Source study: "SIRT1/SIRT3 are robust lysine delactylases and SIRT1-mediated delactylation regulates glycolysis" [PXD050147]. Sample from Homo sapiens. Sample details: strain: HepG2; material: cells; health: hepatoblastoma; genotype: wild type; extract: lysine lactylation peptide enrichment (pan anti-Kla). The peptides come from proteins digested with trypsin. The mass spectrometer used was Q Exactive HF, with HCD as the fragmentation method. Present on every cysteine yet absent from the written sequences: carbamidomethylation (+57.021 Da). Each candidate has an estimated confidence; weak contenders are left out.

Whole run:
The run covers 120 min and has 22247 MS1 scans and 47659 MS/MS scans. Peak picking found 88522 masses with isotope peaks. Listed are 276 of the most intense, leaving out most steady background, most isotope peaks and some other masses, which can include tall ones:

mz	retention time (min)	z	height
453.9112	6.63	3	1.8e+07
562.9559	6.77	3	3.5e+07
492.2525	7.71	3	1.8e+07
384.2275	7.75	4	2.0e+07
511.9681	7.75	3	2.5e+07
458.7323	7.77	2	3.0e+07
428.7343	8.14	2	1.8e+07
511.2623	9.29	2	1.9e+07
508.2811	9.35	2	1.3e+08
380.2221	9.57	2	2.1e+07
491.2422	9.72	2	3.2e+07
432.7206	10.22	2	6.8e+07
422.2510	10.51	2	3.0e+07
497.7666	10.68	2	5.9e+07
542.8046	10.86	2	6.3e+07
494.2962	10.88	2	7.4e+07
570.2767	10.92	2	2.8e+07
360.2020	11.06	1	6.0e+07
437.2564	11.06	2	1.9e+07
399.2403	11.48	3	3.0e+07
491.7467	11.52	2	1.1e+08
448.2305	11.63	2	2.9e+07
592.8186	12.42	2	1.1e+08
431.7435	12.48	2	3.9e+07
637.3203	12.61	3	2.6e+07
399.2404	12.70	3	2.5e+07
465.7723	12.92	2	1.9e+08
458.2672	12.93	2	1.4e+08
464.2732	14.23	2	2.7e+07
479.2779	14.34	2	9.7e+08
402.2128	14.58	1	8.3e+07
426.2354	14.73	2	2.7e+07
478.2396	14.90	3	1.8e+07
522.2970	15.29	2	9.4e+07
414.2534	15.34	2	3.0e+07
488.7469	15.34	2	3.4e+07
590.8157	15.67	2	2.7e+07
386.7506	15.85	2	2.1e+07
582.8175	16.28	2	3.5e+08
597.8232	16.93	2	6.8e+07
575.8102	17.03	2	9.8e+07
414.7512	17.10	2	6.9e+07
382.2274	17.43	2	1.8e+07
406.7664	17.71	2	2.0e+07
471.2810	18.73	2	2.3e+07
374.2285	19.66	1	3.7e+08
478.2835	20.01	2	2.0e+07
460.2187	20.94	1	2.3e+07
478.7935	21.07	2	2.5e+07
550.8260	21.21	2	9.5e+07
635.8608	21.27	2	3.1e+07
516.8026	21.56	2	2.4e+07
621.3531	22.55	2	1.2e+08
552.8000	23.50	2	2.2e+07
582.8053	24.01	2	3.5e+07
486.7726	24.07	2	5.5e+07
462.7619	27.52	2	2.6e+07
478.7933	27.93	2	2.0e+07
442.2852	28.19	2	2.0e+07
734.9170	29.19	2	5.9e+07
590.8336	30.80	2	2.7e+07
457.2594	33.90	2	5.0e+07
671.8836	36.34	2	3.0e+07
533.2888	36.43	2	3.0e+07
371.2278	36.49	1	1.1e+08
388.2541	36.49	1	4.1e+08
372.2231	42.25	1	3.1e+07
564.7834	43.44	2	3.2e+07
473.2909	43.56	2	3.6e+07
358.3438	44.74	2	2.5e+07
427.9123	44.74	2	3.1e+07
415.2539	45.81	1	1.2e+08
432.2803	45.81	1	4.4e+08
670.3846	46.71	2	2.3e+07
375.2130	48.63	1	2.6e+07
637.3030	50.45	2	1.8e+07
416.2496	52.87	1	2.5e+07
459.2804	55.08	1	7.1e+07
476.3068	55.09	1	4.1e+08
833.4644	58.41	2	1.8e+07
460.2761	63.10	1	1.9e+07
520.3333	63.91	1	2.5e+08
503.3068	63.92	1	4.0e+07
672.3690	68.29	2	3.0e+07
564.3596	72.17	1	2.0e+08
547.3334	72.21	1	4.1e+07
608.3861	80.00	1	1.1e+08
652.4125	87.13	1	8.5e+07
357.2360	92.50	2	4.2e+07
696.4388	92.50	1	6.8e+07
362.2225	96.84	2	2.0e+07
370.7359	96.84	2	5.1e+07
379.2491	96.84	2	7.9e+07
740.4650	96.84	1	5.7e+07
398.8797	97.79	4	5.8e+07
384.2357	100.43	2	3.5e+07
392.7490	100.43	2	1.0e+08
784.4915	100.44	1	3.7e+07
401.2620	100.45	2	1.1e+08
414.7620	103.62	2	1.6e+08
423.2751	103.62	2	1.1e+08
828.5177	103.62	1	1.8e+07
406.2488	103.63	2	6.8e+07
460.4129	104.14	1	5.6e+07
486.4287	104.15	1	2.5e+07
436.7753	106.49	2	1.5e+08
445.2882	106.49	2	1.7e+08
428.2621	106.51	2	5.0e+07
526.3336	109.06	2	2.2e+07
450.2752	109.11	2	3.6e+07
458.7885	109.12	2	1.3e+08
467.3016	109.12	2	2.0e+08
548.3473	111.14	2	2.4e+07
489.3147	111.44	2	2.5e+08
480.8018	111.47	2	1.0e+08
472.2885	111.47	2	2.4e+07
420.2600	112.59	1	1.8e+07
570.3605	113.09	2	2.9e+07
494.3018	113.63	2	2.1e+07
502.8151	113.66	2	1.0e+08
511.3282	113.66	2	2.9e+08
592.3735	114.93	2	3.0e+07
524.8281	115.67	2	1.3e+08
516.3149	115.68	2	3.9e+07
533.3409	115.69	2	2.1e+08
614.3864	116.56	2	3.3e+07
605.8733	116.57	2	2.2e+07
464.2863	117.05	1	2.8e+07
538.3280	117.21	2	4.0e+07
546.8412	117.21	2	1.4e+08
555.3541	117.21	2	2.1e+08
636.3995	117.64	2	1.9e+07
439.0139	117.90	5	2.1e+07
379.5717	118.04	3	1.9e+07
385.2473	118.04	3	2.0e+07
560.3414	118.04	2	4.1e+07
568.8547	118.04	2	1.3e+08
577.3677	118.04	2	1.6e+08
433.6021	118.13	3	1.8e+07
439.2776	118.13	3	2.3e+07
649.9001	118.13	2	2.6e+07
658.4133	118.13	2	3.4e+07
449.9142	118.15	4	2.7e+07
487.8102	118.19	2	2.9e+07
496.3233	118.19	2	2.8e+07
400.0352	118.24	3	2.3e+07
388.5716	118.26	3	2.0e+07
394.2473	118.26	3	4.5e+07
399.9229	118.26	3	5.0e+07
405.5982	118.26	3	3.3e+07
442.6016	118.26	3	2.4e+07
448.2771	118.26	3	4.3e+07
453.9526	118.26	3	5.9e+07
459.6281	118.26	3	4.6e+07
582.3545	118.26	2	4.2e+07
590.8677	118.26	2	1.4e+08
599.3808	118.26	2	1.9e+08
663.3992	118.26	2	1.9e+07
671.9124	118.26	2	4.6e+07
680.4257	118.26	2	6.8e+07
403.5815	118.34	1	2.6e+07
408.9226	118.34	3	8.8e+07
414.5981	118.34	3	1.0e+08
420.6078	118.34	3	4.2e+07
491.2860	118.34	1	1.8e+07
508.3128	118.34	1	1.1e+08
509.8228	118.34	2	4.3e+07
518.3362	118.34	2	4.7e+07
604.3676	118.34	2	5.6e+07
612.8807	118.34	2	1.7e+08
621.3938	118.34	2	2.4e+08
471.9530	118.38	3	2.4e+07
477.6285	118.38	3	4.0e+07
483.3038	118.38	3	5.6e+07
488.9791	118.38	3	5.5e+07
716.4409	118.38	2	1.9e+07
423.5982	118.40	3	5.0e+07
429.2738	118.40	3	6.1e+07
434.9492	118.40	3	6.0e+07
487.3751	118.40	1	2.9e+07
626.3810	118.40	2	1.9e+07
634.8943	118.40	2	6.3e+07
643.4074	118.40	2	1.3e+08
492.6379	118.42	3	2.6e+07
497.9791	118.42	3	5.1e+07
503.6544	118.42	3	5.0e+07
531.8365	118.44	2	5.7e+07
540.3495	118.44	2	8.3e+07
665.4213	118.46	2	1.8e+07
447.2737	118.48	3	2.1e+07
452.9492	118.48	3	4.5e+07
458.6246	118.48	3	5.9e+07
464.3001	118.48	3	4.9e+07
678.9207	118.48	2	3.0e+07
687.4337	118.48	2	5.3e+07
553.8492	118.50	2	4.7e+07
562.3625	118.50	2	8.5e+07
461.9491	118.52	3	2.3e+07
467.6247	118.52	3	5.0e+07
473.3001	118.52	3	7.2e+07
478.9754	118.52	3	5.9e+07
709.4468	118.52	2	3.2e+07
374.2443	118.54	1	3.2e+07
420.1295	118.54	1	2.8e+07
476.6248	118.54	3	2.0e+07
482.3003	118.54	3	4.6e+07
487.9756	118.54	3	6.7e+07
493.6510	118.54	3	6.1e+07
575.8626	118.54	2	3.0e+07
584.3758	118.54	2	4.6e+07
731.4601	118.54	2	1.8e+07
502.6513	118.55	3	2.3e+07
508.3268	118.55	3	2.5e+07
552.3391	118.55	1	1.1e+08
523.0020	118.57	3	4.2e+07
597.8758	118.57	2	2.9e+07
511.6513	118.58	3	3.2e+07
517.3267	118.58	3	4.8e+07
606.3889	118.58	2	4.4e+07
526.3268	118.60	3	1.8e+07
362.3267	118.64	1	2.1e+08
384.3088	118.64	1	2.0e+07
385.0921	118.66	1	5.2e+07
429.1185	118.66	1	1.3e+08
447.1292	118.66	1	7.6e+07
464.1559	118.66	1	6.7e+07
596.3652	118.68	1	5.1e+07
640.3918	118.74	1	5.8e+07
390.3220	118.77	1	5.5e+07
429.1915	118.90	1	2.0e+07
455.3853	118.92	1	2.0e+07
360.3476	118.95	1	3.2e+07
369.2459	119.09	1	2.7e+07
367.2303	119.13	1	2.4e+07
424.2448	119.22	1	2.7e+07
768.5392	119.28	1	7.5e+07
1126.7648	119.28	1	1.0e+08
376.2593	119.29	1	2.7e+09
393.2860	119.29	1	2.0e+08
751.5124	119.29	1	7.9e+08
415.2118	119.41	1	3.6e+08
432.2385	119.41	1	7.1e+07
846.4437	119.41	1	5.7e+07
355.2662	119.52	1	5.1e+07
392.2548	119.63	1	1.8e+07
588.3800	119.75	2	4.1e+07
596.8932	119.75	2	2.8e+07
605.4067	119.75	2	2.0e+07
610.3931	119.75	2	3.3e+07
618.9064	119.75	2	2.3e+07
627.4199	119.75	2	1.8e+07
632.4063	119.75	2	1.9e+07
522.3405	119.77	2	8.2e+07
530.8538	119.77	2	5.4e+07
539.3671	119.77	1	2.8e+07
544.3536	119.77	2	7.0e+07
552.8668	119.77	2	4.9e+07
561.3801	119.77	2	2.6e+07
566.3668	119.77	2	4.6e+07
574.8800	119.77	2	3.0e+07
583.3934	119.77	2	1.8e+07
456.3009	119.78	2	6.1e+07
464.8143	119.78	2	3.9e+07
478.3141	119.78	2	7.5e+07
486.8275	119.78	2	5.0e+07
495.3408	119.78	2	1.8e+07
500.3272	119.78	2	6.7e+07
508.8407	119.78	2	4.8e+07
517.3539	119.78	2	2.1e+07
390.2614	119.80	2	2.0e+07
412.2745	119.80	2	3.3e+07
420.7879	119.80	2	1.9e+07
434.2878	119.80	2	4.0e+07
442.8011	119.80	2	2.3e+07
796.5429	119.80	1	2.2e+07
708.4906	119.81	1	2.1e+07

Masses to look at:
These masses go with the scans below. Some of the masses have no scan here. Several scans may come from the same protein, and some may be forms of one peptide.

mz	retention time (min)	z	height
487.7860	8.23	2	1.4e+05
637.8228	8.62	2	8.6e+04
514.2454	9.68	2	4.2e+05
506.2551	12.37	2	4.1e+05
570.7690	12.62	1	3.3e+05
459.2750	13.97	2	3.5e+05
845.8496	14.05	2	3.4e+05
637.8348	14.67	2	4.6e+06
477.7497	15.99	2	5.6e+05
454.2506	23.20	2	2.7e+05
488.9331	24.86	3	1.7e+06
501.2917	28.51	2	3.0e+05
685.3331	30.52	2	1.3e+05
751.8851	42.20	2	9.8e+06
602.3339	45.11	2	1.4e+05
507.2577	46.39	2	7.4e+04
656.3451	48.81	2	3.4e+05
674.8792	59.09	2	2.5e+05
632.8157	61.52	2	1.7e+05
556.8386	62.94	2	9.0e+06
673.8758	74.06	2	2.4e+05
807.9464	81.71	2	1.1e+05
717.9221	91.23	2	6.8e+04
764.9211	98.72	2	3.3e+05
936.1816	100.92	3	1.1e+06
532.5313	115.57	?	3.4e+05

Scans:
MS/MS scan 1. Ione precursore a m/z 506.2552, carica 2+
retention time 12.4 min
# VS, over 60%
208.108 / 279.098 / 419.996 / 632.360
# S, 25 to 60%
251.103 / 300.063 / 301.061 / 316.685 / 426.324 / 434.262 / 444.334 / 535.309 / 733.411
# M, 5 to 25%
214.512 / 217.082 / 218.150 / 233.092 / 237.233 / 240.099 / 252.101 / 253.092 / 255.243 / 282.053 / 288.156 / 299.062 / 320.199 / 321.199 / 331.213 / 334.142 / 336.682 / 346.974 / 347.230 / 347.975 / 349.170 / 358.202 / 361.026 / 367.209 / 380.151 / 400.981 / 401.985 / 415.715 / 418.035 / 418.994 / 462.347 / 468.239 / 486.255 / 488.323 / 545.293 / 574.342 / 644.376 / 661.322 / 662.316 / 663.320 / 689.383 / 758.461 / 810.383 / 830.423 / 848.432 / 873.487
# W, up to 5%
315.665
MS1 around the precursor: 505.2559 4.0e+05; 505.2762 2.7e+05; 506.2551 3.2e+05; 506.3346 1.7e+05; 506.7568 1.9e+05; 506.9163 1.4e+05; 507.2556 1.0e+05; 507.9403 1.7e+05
Annotation:
y(2)	347.23
y(3)	434.26
y(4)	535.31
y(5)	632.36
y(5)++	316.69
y(6)	733.41
y(6)++	367.21
y(7)	848.43
b(2)	279.10
y(6)-H2O++	358.20
y(7)-H2O	830.42
y(7)-H2O++	415.72
a(2)	251.10
int(PTSK[Lactyl])	486.26
Possible sequences:
1) YDTPTSK[Lactyl]K - probable
2) YDTPTSKK[Lactyl] - unlikely
The fragments leave the site open.
Source protein: Histone-lysine N-methyltransferase SETD2 (SETD2, Q9BYW2)

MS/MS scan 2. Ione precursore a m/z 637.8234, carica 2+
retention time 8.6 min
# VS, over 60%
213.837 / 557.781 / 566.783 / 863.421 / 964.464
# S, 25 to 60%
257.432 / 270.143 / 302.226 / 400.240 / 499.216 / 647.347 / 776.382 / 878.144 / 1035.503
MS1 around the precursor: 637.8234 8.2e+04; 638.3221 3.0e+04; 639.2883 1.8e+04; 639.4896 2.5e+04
Annotation:
y(5)	647.35
y(6)	776.38
y(7)	863.42
y(8)	964.46
y(9)	1035.50
y(10)++	566.78
y(10)-H2O++	557.78
int(PAT)	270.14
Possible sequences:
1) AAPATSEGQSK[Lactyl]R - probable
Source protein: Cyclin-dependent kinase 10 (CDK10, Q15131)

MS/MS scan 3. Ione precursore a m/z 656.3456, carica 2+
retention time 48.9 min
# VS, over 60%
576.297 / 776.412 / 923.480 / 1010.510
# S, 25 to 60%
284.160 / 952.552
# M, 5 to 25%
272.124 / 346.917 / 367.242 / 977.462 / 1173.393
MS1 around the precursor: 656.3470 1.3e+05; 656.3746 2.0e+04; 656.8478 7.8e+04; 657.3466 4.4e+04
Annotation:
y(5)	576.30
y(6)	776.41
y(7)	923.48
y(8)	1010.51
b(3)-H2O	284.16
Possible sequences:
1) TSLSFK[Lactyl]SDQVK - possible
Source protein: E3 ubiquitin-protein ligase TRIM33 (TRIM33, Q9UPN9), if the peptide is right

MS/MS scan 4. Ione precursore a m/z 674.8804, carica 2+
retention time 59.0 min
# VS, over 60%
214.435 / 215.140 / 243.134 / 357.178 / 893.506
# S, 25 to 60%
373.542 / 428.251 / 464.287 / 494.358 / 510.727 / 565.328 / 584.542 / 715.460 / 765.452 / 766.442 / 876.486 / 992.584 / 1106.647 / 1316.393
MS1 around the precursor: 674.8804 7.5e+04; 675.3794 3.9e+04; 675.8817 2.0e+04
Annotation:
y(4)	464.29
y(5)	565.33
y(6)	765.45
y(7)	893.51
y(8)	992.58
b(2)	243.13
b(3)	357.18
y(7)-NH3	876.49
a(2)	215.14
int(VQK[Lactyl])	428.25
Possible sequences:
1) IENVQK[Lactyl]TGFIK - probable
Source protein: Histone-lysine N-methyltransferase SETD2 (SETD2, Q9BYW2)

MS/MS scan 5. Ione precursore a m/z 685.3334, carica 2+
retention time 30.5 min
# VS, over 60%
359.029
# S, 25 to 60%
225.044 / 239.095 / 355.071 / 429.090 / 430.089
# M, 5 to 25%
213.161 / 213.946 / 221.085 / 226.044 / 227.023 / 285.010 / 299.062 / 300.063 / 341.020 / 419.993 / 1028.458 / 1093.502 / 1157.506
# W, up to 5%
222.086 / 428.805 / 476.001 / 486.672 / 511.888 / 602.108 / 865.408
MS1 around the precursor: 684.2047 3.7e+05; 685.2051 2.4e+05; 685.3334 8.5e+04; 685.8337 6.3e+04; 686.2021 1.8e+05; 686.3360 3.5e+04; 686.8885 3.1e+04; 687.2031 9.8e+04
Annotation:
y(6)	865.41
y(7)	1028.46
y(8)	1157.51
b(2)	213.16
Possible sequences:
1) IVEYEK[Lactyl]EMEK - unlikely
Source protein: ATP synthase peripheral stalk subunit d, mitochondrial (ATP5PD, O75947), if the peptide is right

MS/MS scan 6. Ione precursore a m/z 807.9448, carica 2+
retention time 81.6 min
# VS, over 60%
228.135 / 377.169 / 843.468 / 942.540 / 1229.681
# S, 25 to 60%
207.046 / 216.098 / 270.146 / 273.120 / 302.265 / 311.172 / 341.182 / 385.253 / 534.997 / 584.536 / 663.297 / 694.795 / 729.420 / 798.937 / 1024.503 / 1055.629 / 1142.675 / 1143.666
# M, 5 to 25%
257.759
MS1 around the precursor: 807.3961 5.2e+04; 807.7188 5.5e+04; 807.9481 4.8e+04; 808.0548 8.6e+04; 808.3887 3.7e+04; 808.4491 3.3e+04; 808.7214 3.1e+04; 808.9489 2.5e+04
Annotation:
y(3)	385.25
y(6)	729.42
y(7)	843.47
y(8)	942.54
y(9)	1055.63
y(10)	1142.68
y(11)	1229.68
b(2)	216.10
b(3)	273.12
precursor-H2O++	798.94
Possible sequences:
1) QSGLSSLVNGK[Lactyl]SPIR - probable
Source protein: E3 ubiquitin-protein ligase TRIM33 (TRIM33, Q9UPN9)

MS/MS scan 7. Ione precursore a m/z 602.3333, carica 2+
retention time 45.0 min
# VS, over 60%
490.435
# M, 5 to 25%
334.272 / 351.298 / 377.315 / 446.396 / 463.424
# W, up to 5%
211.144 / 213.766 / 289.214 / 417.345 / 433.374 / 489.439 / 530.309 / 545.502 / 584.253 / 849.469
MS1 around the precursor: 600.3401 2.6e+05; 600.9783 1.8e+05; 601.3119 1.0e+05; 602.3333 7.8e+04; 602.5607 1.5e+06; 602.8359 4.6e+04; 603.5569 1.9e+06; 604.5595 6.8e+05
Annotation:
y(8)	849.47
y(10)++	530.31
Possible sequences:
1) GSPLASISK[Lactyl]SGK - unlikely
2) GSPLASISKSGK[Lactyl] - unlikely
The fragments leave the site open.
Source protein: Histone-lysine N-methyltransferase, H3 lysine-36 specific (NSD1, Q96L73), if the peptide is right

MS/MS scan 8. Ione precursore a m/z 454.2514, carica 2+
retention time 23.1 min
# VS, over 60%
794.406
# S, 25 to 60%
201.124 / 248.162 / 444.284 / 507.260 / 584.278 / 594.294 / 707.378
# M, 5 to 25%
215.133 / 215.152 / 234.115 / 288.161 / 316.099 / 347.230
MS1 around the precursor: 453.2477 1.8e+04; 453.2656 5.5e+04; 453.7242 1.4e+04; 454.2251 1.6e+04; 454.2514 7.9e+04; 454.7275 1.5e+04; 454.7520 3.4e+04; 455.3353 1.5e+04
Annotation:
y(2)	347.23
y(3)	507.26
y(4)	594.29
y(5)	707.38
y(6)	794.41
b(2)	201.12
Possible sequences:
1) ISLSCK[Lactyl]K - possible
2) LSLSCK[Lactyl]K - unlikely
3) ISLSCKK[Lactyl] - unlikely
Source protein: Histone-lysine N-methyltransferase SETD2 (SETD2, Q9BYW2) (or a close relative)

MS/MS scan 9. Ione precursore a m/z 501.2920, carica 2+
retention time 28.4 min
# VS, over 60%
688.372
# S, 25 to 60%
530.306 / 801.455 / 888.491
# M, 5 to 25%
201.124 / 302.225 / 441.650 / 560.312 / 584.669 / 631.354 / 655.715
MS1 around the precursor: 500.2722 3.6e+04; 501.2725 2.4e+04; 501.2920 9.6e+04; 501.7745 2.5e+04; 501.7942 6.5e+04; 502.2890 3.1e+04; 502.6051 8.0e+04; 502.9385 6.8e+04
Annotation:
y(4)	560.31
y(5)	631.35
y(6)	688.37
y(7)	801.46
y(8)	888.49
b(2)	201.12
Possible sequences:
1) LSLGAQK[Lactyl]GR - probable
Source protein: SH2 domain-containing protein 4A (SH2D4A, Q9H788)

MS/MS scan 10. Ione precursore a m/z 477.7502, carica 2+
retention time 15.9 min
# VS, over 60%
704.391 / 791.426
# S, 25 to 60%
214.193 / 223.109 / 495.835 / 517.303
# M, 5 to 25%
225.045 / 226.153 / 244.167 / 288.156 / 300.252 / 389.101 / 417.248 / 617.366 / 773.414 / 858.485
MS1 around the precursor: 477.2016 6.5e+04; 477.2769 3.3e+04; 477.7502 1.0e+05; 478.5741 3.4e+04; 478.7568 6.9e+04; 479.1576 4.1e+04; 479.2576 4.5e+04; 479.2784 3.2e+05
Annotation:
y(3)	417.25
y(4)	617.37
y(5)	704.39
y(6)	791.43
y(6)-H2O	773.41
a(2)	223.11
int(SK[Lactyl])	288.16
Possible sequences:
1) YSSK[Lactyl]LER - probable
Source protein: Histone-lysine N-methyltransferase SETD2 (SETD2, Q9BYW2)

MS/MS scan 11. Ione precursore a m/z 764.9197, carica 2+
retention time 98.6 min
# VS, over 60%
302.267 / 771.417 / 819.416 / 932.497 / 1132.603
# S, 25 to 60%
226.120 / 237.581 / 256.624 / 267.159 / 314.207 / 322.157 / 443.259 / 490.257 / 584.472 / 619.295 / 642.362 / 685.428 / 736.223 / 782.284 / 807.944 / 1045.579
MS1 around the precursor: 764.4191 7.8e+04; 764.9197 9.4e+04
Annotation:
y(4)	490.26
y(5)	619.30
y(6)	819.42
y(7)	932.50
y(8)	1045.58
y(9)	1132.60
int(GPA)	226.12
int(SIL)	314.21
Possible sequences:
1) AVGPASILK[Lactyl]EVEDK selected as M+1 - possible
Source protein: Zinc finger Ran-binding domain-containing protein 2 (ZRANB2, O95218), if the peptide is right

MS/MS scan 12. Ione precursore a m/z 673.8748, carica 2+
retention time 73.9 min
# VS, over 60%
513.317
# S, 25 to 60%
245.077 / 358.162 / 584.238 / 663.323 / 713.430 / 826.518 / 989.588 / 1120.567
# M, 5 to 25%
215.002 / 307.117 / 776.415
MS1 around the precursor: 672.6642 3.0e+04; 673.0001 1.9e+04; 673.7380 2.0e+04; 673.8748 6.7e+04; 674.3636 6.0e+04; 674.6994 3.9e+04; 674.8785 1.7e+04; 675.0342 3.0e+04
Annotation:
y(4)	513.32
y(5)	713.43
y(6)	826.52
y(7)	989.59
b(2)	245.08
b(3)	358.16
Possible sequences:
1) EDLYLK[Lactyl]PIQR - likely
Source protein: Elongation factor 2 (EEF2, P13639), if the peptide is right

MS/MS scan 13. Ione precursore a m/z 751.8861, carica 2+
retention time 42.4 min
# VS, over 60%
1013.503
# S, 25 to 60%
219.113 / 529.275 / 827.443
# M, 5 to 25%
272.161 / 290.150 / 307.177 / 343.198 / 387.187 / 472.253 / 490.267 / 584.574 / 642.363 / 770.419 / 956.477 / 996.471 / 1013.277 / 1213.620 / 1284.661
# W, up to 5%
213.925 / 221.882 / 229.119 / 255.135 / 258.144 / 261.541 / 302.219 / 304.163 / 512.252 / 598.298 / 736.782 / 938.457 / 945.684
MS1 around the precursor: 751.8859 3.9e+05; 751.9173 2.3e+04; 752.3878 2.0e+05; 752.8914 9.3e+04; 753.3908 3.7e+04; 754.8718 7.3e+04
Annotation:
y(2)	304.16
y(4)	472.25
y(5)	529.28
y(6)	642.36
y(7)	770.42
y(8)	827.44
y(9)	956.48
y(10)	1013.50
y(11)	1213.62
y(12)	1284.66
b(2)	219.11
b(3)	290.15
b(4)	490.27
y(5)-NH3	512.25
y(10)-NH3	996.47
int(K[Lactyl]G)	258.14
int(AK[Lactyl])	272.16
int(AAK[Lactyl])	343.20
int(K[Lactyl]GE)	387.19
Possible sequences:
1) FAAK[Lactyl]GEGQLGPAER - probable
Source protein: Elongation factor 2 (EEF2, P13639)

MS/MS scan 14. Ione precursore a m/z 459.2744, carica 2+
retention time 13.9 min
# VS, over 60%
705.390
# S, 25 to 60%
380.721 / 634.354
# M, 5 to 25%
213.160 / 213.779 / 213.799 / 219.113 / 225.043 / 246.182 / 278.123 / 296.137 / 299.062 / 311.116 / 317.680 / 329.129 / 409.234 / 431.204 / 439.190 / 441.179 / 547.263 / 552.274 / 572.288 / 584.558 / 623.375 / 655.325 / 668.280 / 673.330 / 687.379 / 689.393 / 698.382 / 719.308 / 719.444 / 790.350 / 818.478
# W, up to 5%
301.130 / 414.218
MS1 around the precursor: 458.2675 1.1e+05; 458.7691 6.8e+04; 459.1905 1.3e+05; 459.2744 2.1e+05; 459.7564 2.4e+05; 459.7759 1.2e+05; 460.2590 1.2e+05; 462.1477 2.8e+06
Annotation:
y(5)	634.35
y(5)++	317.68
y(6)	705.39
y(7)	818.48
b(2)	213.16
y(6)-H2O	687.38
Possible sequences:
1) VLASK[Lactyl]TAR - possible
Source protein: Ribonucleoside-diphosphate reductase subunit M2 (RRM2, P31350), if the peptide is right

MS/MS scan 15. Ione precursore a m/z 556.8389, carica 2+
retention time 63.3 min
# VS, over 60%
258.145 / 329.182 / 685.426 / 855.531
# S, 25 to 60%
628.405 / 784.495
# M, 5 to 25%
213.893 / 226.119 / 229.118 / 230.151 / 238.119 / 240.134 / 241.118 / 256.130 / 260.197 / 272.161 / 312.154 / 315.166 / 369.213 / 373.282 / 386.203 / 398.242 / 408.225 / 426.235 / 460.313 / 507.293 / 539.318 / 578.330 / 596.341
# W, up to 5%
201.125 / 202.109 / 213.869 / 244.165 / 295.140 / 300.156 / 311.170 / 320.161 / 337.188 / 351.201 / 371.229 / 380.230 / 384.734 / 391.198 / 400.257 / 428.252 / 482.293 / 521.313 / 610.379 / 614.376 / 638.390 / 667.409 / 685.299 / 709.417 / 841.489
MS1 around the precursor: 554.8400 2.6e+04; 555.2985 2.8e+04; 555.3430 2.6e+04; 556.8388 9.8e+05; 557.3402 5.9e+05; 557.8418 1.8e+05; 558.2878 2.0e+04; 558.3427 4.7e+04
Annotation:
y(2)	260.20
y(3)	373.28
y(4)	460.31
y(6)	628.41
y(7)	685.43
y(8)	784.50
y(9)	855.53
b(2)	258.15
b(3)	329.18
b(4)	428.25
y(7)-H2O	667.41
b(2)-H2O	240.13
b(2)-NH3	241.12
b(3)-H2O	311.17
b(3)-NH3	312.15
a(2)	230.15
a(4)	400.26
int(SI)	201.13
int(GPA)	226.12
int(PAS-H2O)	238.12
int(K[Lactyl]A-CO)	244.17
int(PAS)	256.13
int(K[Lactyl]A)	272.16
int(PASI)	369.21
int(K[Lactyl]AV)	371.23
Possible sequences:
1) GK[Lactyl]AVGPASILK - probable
Source protein: Zinc finger Ran-binding domain-containing protein 2 (ZRANB2, O95218)

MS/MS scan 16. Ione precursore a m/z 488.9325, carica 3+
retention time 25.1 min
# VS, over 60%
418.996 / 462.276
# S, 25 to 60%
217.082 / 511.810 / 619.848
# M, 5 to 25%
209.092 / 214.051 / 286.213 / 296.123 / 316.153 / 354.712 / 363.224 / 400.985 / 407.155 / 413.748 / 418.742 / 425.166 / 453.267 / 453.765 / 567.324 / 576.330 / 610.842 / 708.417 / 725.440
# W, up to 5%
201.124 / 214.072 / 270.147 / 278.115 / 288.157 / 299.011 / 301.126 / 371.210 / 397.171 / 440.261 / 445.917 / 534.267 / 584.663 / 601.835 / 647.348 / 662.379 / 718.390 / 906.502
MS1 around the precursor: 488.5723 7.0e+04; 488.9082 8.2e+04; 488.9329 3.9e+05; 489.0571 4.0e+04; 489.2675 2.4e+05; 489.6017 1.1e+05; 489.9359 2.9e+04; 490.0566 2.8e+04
Annotation:
y(5)	725.44
y(5)++	363.22
y(6)++	413.75
y(7)++	462.28
y(8)++	511.81
y(9)++	576.33
y(10)++	619.85
y(11)+++	445.92
y(5)-NH3	708.42
y(5)-NH3++	354.71
y(7)-H2O++	453.27
y(7)-NH3++	453.77
y(9)-H2O++	567.32
y(10)-H2O++	610.84
b(2)-H2O	209.09
b(3)-H2O	296.12
b(4)-H2O	425.17
int(SE)	217.08
int(SEV)	316.15
Possible sequences:
1) EPSEVPTPK[Lactyl]RPR - likely
Source protein: High mobility group protein HMG-I/HMG-Y (HMGA1, P17096), if the peptide is right

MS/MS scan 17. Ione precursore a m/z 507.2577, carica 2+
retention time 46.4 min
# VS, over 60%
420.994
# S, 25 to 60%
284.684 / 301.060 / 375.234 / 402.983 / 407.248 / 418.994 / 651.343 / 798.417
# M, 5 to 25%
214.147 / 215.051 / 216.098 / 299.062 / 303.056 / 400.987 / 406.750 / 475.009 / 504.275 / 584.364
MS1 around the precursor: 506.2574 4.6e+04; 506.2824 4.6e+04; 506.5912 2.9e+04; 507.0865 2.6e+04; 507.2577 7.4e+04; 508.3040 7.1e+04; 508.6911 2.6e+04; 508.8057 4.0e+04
Annotation:
y(2)	375.23
y(3)	504.28
y(4)	651.34
y(5)	798.42
b(2)	216.10
Possible sequences:
1) TNFFEK[Lactyl]R - probable
Source protein: Ribonucleoside-diphosphate reductase subunit M2 (RRM2, P31350) (or a close relative)

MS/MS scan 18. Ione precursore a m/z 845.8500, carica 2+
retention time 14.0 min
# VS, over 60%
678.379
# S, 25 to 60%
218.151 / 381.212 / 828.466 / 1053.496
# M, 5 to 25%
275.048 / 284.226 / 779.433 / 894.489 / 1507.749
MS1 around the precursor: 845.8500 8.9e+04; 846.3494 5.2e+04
Annotation:
y(2)	218.15
y(3)	381.21
y(5)	678.38
y(6)	779.43
y(8)	1053.50
Possible sequences:
1) SECNM[Oxidation]CNTPK[Lactyl]YAK - possible
Source protein: Zinc finger Ran-binding domain-containing protein 2 (ZRANB2, O95218), if the peptide is right

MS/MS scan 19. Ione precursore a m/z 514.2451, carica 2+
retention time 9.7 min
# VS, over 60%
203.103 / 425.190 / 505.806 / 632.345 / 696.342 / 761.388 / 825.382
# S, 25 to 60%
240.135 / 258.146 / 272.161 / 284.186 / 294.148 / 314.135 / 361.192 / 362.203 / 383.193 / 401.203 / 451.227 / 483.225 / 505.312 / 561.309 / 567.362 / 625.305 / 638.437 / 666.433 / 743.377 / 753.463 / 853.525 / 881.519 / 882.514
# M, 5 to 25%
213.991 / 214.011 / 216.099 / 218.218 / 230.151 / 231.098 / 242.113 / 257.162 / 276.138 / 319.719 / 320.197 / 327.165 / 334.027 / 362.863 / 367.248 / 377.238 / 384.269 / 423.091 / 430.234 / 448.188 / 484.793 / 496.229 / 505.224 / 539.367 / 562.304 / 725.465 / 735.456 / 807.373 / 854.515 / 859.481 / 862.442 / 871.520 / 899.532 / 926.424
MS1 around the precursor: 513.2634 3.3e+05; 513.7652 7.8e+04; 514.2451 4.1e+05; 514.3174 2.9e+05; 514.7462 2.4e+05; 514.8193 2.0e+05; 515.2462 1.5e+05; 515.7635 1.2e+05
Annotation:
y(2)	294.15
y(3)	425.19
y(4)	625.31
y(5)	696.34
y(6)	825.38
y(7)	926.42
b(2)	203.10
y(2)-CH4SO	230.15
y(2)-H2O	276.14
y(3)-CH4SO	361.19
y(4)-CH4SO	561.31
y(5)-CH4SO	632.35
y(6)-CH4SO	761.39
y(6)-H2O	807.37
b(3)-H2O	314.14
int(EAK[Lactyl]-H2O)	383.19
int(EAK[Lactyl])	401.20
Possible sequences:
1) TTEAK[Lactyl]MM[Oxidation]K - likely
Source protein: Zinc finger Ran-binding domain-containing protein 2 (ZRANB2, O95218), if the peptide is right

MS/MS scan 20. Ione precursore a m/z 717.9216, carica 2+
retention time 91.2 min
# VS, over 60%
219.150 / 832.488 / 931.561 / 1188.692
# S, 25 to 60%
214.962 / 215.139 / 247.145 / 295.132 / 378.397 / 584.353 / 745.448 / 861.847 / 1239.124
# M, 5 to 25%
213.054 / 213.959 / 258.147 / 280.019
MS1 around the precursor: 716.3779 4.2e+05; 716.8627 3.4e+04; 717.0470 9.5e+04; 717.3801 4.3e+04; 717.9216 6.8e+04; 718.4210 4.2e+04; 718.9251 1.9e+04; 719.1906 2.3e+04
Annotation:
y(6)	745.45
y(7)	832.49
y(8)	931.56
y(11)	1188.69
b(2)	247.15
a(2)	219.15
int(SGL)	258.15
Possible sequences:
1) VFSGLVSTGLK[Lactyl]VR - unlikely
Source protein: Elongation factor 2 (EEF2, P13639), if the peptide is right

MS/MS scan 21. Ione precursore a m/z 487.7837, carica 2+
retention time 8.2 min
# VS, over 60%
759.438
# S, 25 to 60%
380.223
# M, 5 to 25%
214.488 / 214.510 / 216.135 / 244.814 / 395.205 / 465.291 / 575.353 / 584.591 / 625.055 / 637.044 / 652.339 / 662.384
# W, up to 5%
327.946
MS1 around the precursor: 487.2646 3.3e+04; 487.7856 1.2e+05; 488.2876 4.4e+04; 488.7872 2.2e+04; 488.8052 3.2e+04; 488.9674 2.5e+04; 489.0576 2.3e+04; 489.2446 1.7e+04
Annotation:
y(4)	575.35
y(5)	662.38
y(6)	759.44
y(6)++	380.22
b(2)	216.14
Possible sequences:
1) SKPSSK[Lactyl]LR - unlikely
Source protein: Histone-lysine N-methyltransferase, H3 lysine-36 specific (NSD1, Q96L73), if the peptide is right

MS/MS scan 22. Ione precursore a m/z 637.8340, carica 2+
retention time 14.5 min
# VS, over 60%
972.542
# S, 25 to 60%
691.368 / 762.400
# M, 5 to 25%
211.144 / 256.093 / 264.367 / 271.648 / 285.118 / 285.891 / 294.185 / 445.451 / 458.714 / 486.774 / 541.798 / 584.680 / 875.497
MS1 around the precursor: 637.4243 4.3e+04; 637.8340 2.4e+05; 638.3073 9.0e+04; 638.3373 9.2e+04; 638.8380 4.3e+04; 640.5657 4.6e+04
Annotation:
y(5)	691.37
y(6)	762.40
y(7)	875.50
y(8)	972.54
y(8)++	486.77
y(9)-H2O++	541.80
b(3)-H2O	285.12
int(PL)	211.14
Possible sequences:
1) SSQPLASK[Lactyl]QEK - unlikely
Source protein: High mobility group protein HMG-I/HMG-Y (HMGA1, P17096), if the peptide is right

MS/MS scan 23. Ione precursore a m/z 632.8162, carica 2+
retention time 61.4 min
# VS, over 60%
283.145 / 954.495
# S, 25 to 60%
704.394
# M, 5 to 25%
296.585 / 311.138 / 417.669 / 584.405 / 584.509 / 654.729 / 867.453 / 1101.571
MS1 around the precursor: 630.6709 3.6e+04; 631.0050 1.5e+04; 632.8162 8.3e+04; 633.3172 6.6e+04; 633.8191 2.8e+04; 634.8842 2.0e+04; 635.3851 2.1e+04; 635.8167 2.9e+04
Annotation:
y(5)	704.39
y(6)	867.45
y(7)	954.50
y(8)	1101.57
b(2)	311.14
a(2)	283.15
Possible sequences:
1) YFSYSK[Lactyl]LER - probable
Source protein: Histone-lysine N-methyltransferase SETD2 (SETD2, Q9BYW2)

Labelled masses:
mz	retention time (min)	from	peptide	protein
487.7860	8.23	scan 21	SKPSSK[Lactyl]LR (only a guess)	NSD1, if the peptide is right
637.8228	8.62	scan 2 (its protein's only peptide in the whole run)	AAPATSEGQSK[Lactyl]R	CDK10 (rests on one peptide)
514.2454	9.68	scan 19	TTEAK[Lactyl]MM[Oxidation]K (uncertain)	ZRANB2, if the peptide is right
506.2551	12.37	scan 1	YDTPTSK[Lactyl]K (site uncertain)	SETD2
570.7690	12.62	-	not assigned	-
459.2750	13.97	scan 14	VLASK[Lactyl]TAR (only a guess)	RRM2, if the peptide is right
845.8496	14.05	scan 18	SECNM[Oxidation]CNTPK[Lactyl]YAK (only a guess)	ZRANB2, if the peptide is right
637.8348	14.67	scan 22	SSQPLASK[Lactyl]QEK (only a guess)	HMGA1, if the peptide is right
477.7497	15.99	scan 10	YSSK[Lactyl]LER	SETD2
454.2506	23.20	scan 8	ISLSCK[Lactyl]K (site uncertain)	SETD2 (or a close relative)
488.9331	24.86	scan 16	EPSEVPTPK[Lactyl]RPR (uncertain)	HMGA1, if the peptide is right
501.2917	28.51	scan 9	LSLGAQK[Lactyl]GR	SH2D4A
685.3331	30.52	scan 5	IVEYEK[Lactyl]EMEK (only a guess)	ATP5PD, if the peptide is right
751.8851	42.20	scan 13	FAAK[Lactyl]GEGQLGPAER	EEF2
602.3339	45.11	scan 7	GSPLASISK[Lactyl]SGK (only a guess)	NSD1, if the peptide is right
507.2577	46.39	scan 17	TNFFEK[Lactyl]R	RRM2 (or a close relative)
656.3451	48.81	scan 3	TSLSFK[Lactyl]SDQVK (only a guess)	TRIM33, if the peptide is right
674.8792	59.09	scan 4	IENVQK[Lactyl]TGFIK	SETD2
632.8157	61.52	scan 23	YFSYSK[Lactyl]LER	SETD2
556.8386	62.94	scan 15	GK[Lactyl]AVGPASILK	ZRANB2
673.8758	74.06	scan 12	EDLYLK[Lactyl]PIQR (uncertain)	EEF2, if the peptide is right
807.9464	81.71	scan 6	QSGLSSLVNGK[Lactyl]SPIR	TRIM33
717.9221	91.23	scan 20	VFSGLVSTGLK[Lactyl]VR (only a guess)	EEF2, if the peptide is right
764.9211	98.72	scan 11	AVGPASILK[Lactyl]EVEDK selected as M+1 (only a guess)	ZRANB2, if the peptide is right
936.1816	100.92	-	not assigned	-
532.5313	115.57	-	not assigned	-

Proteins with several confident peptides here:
- Scans 1, 4, 8, 10 and 23: 5 peptides of Histone-lysine N-methyltransferase SETD2 (SETD2, Q9BYW2). These scans cover residues 32-42, 298-304, 377-385, 510-516 and 2099-2106 of its 2564 residues. 1 of the peptides could also come from a close relative.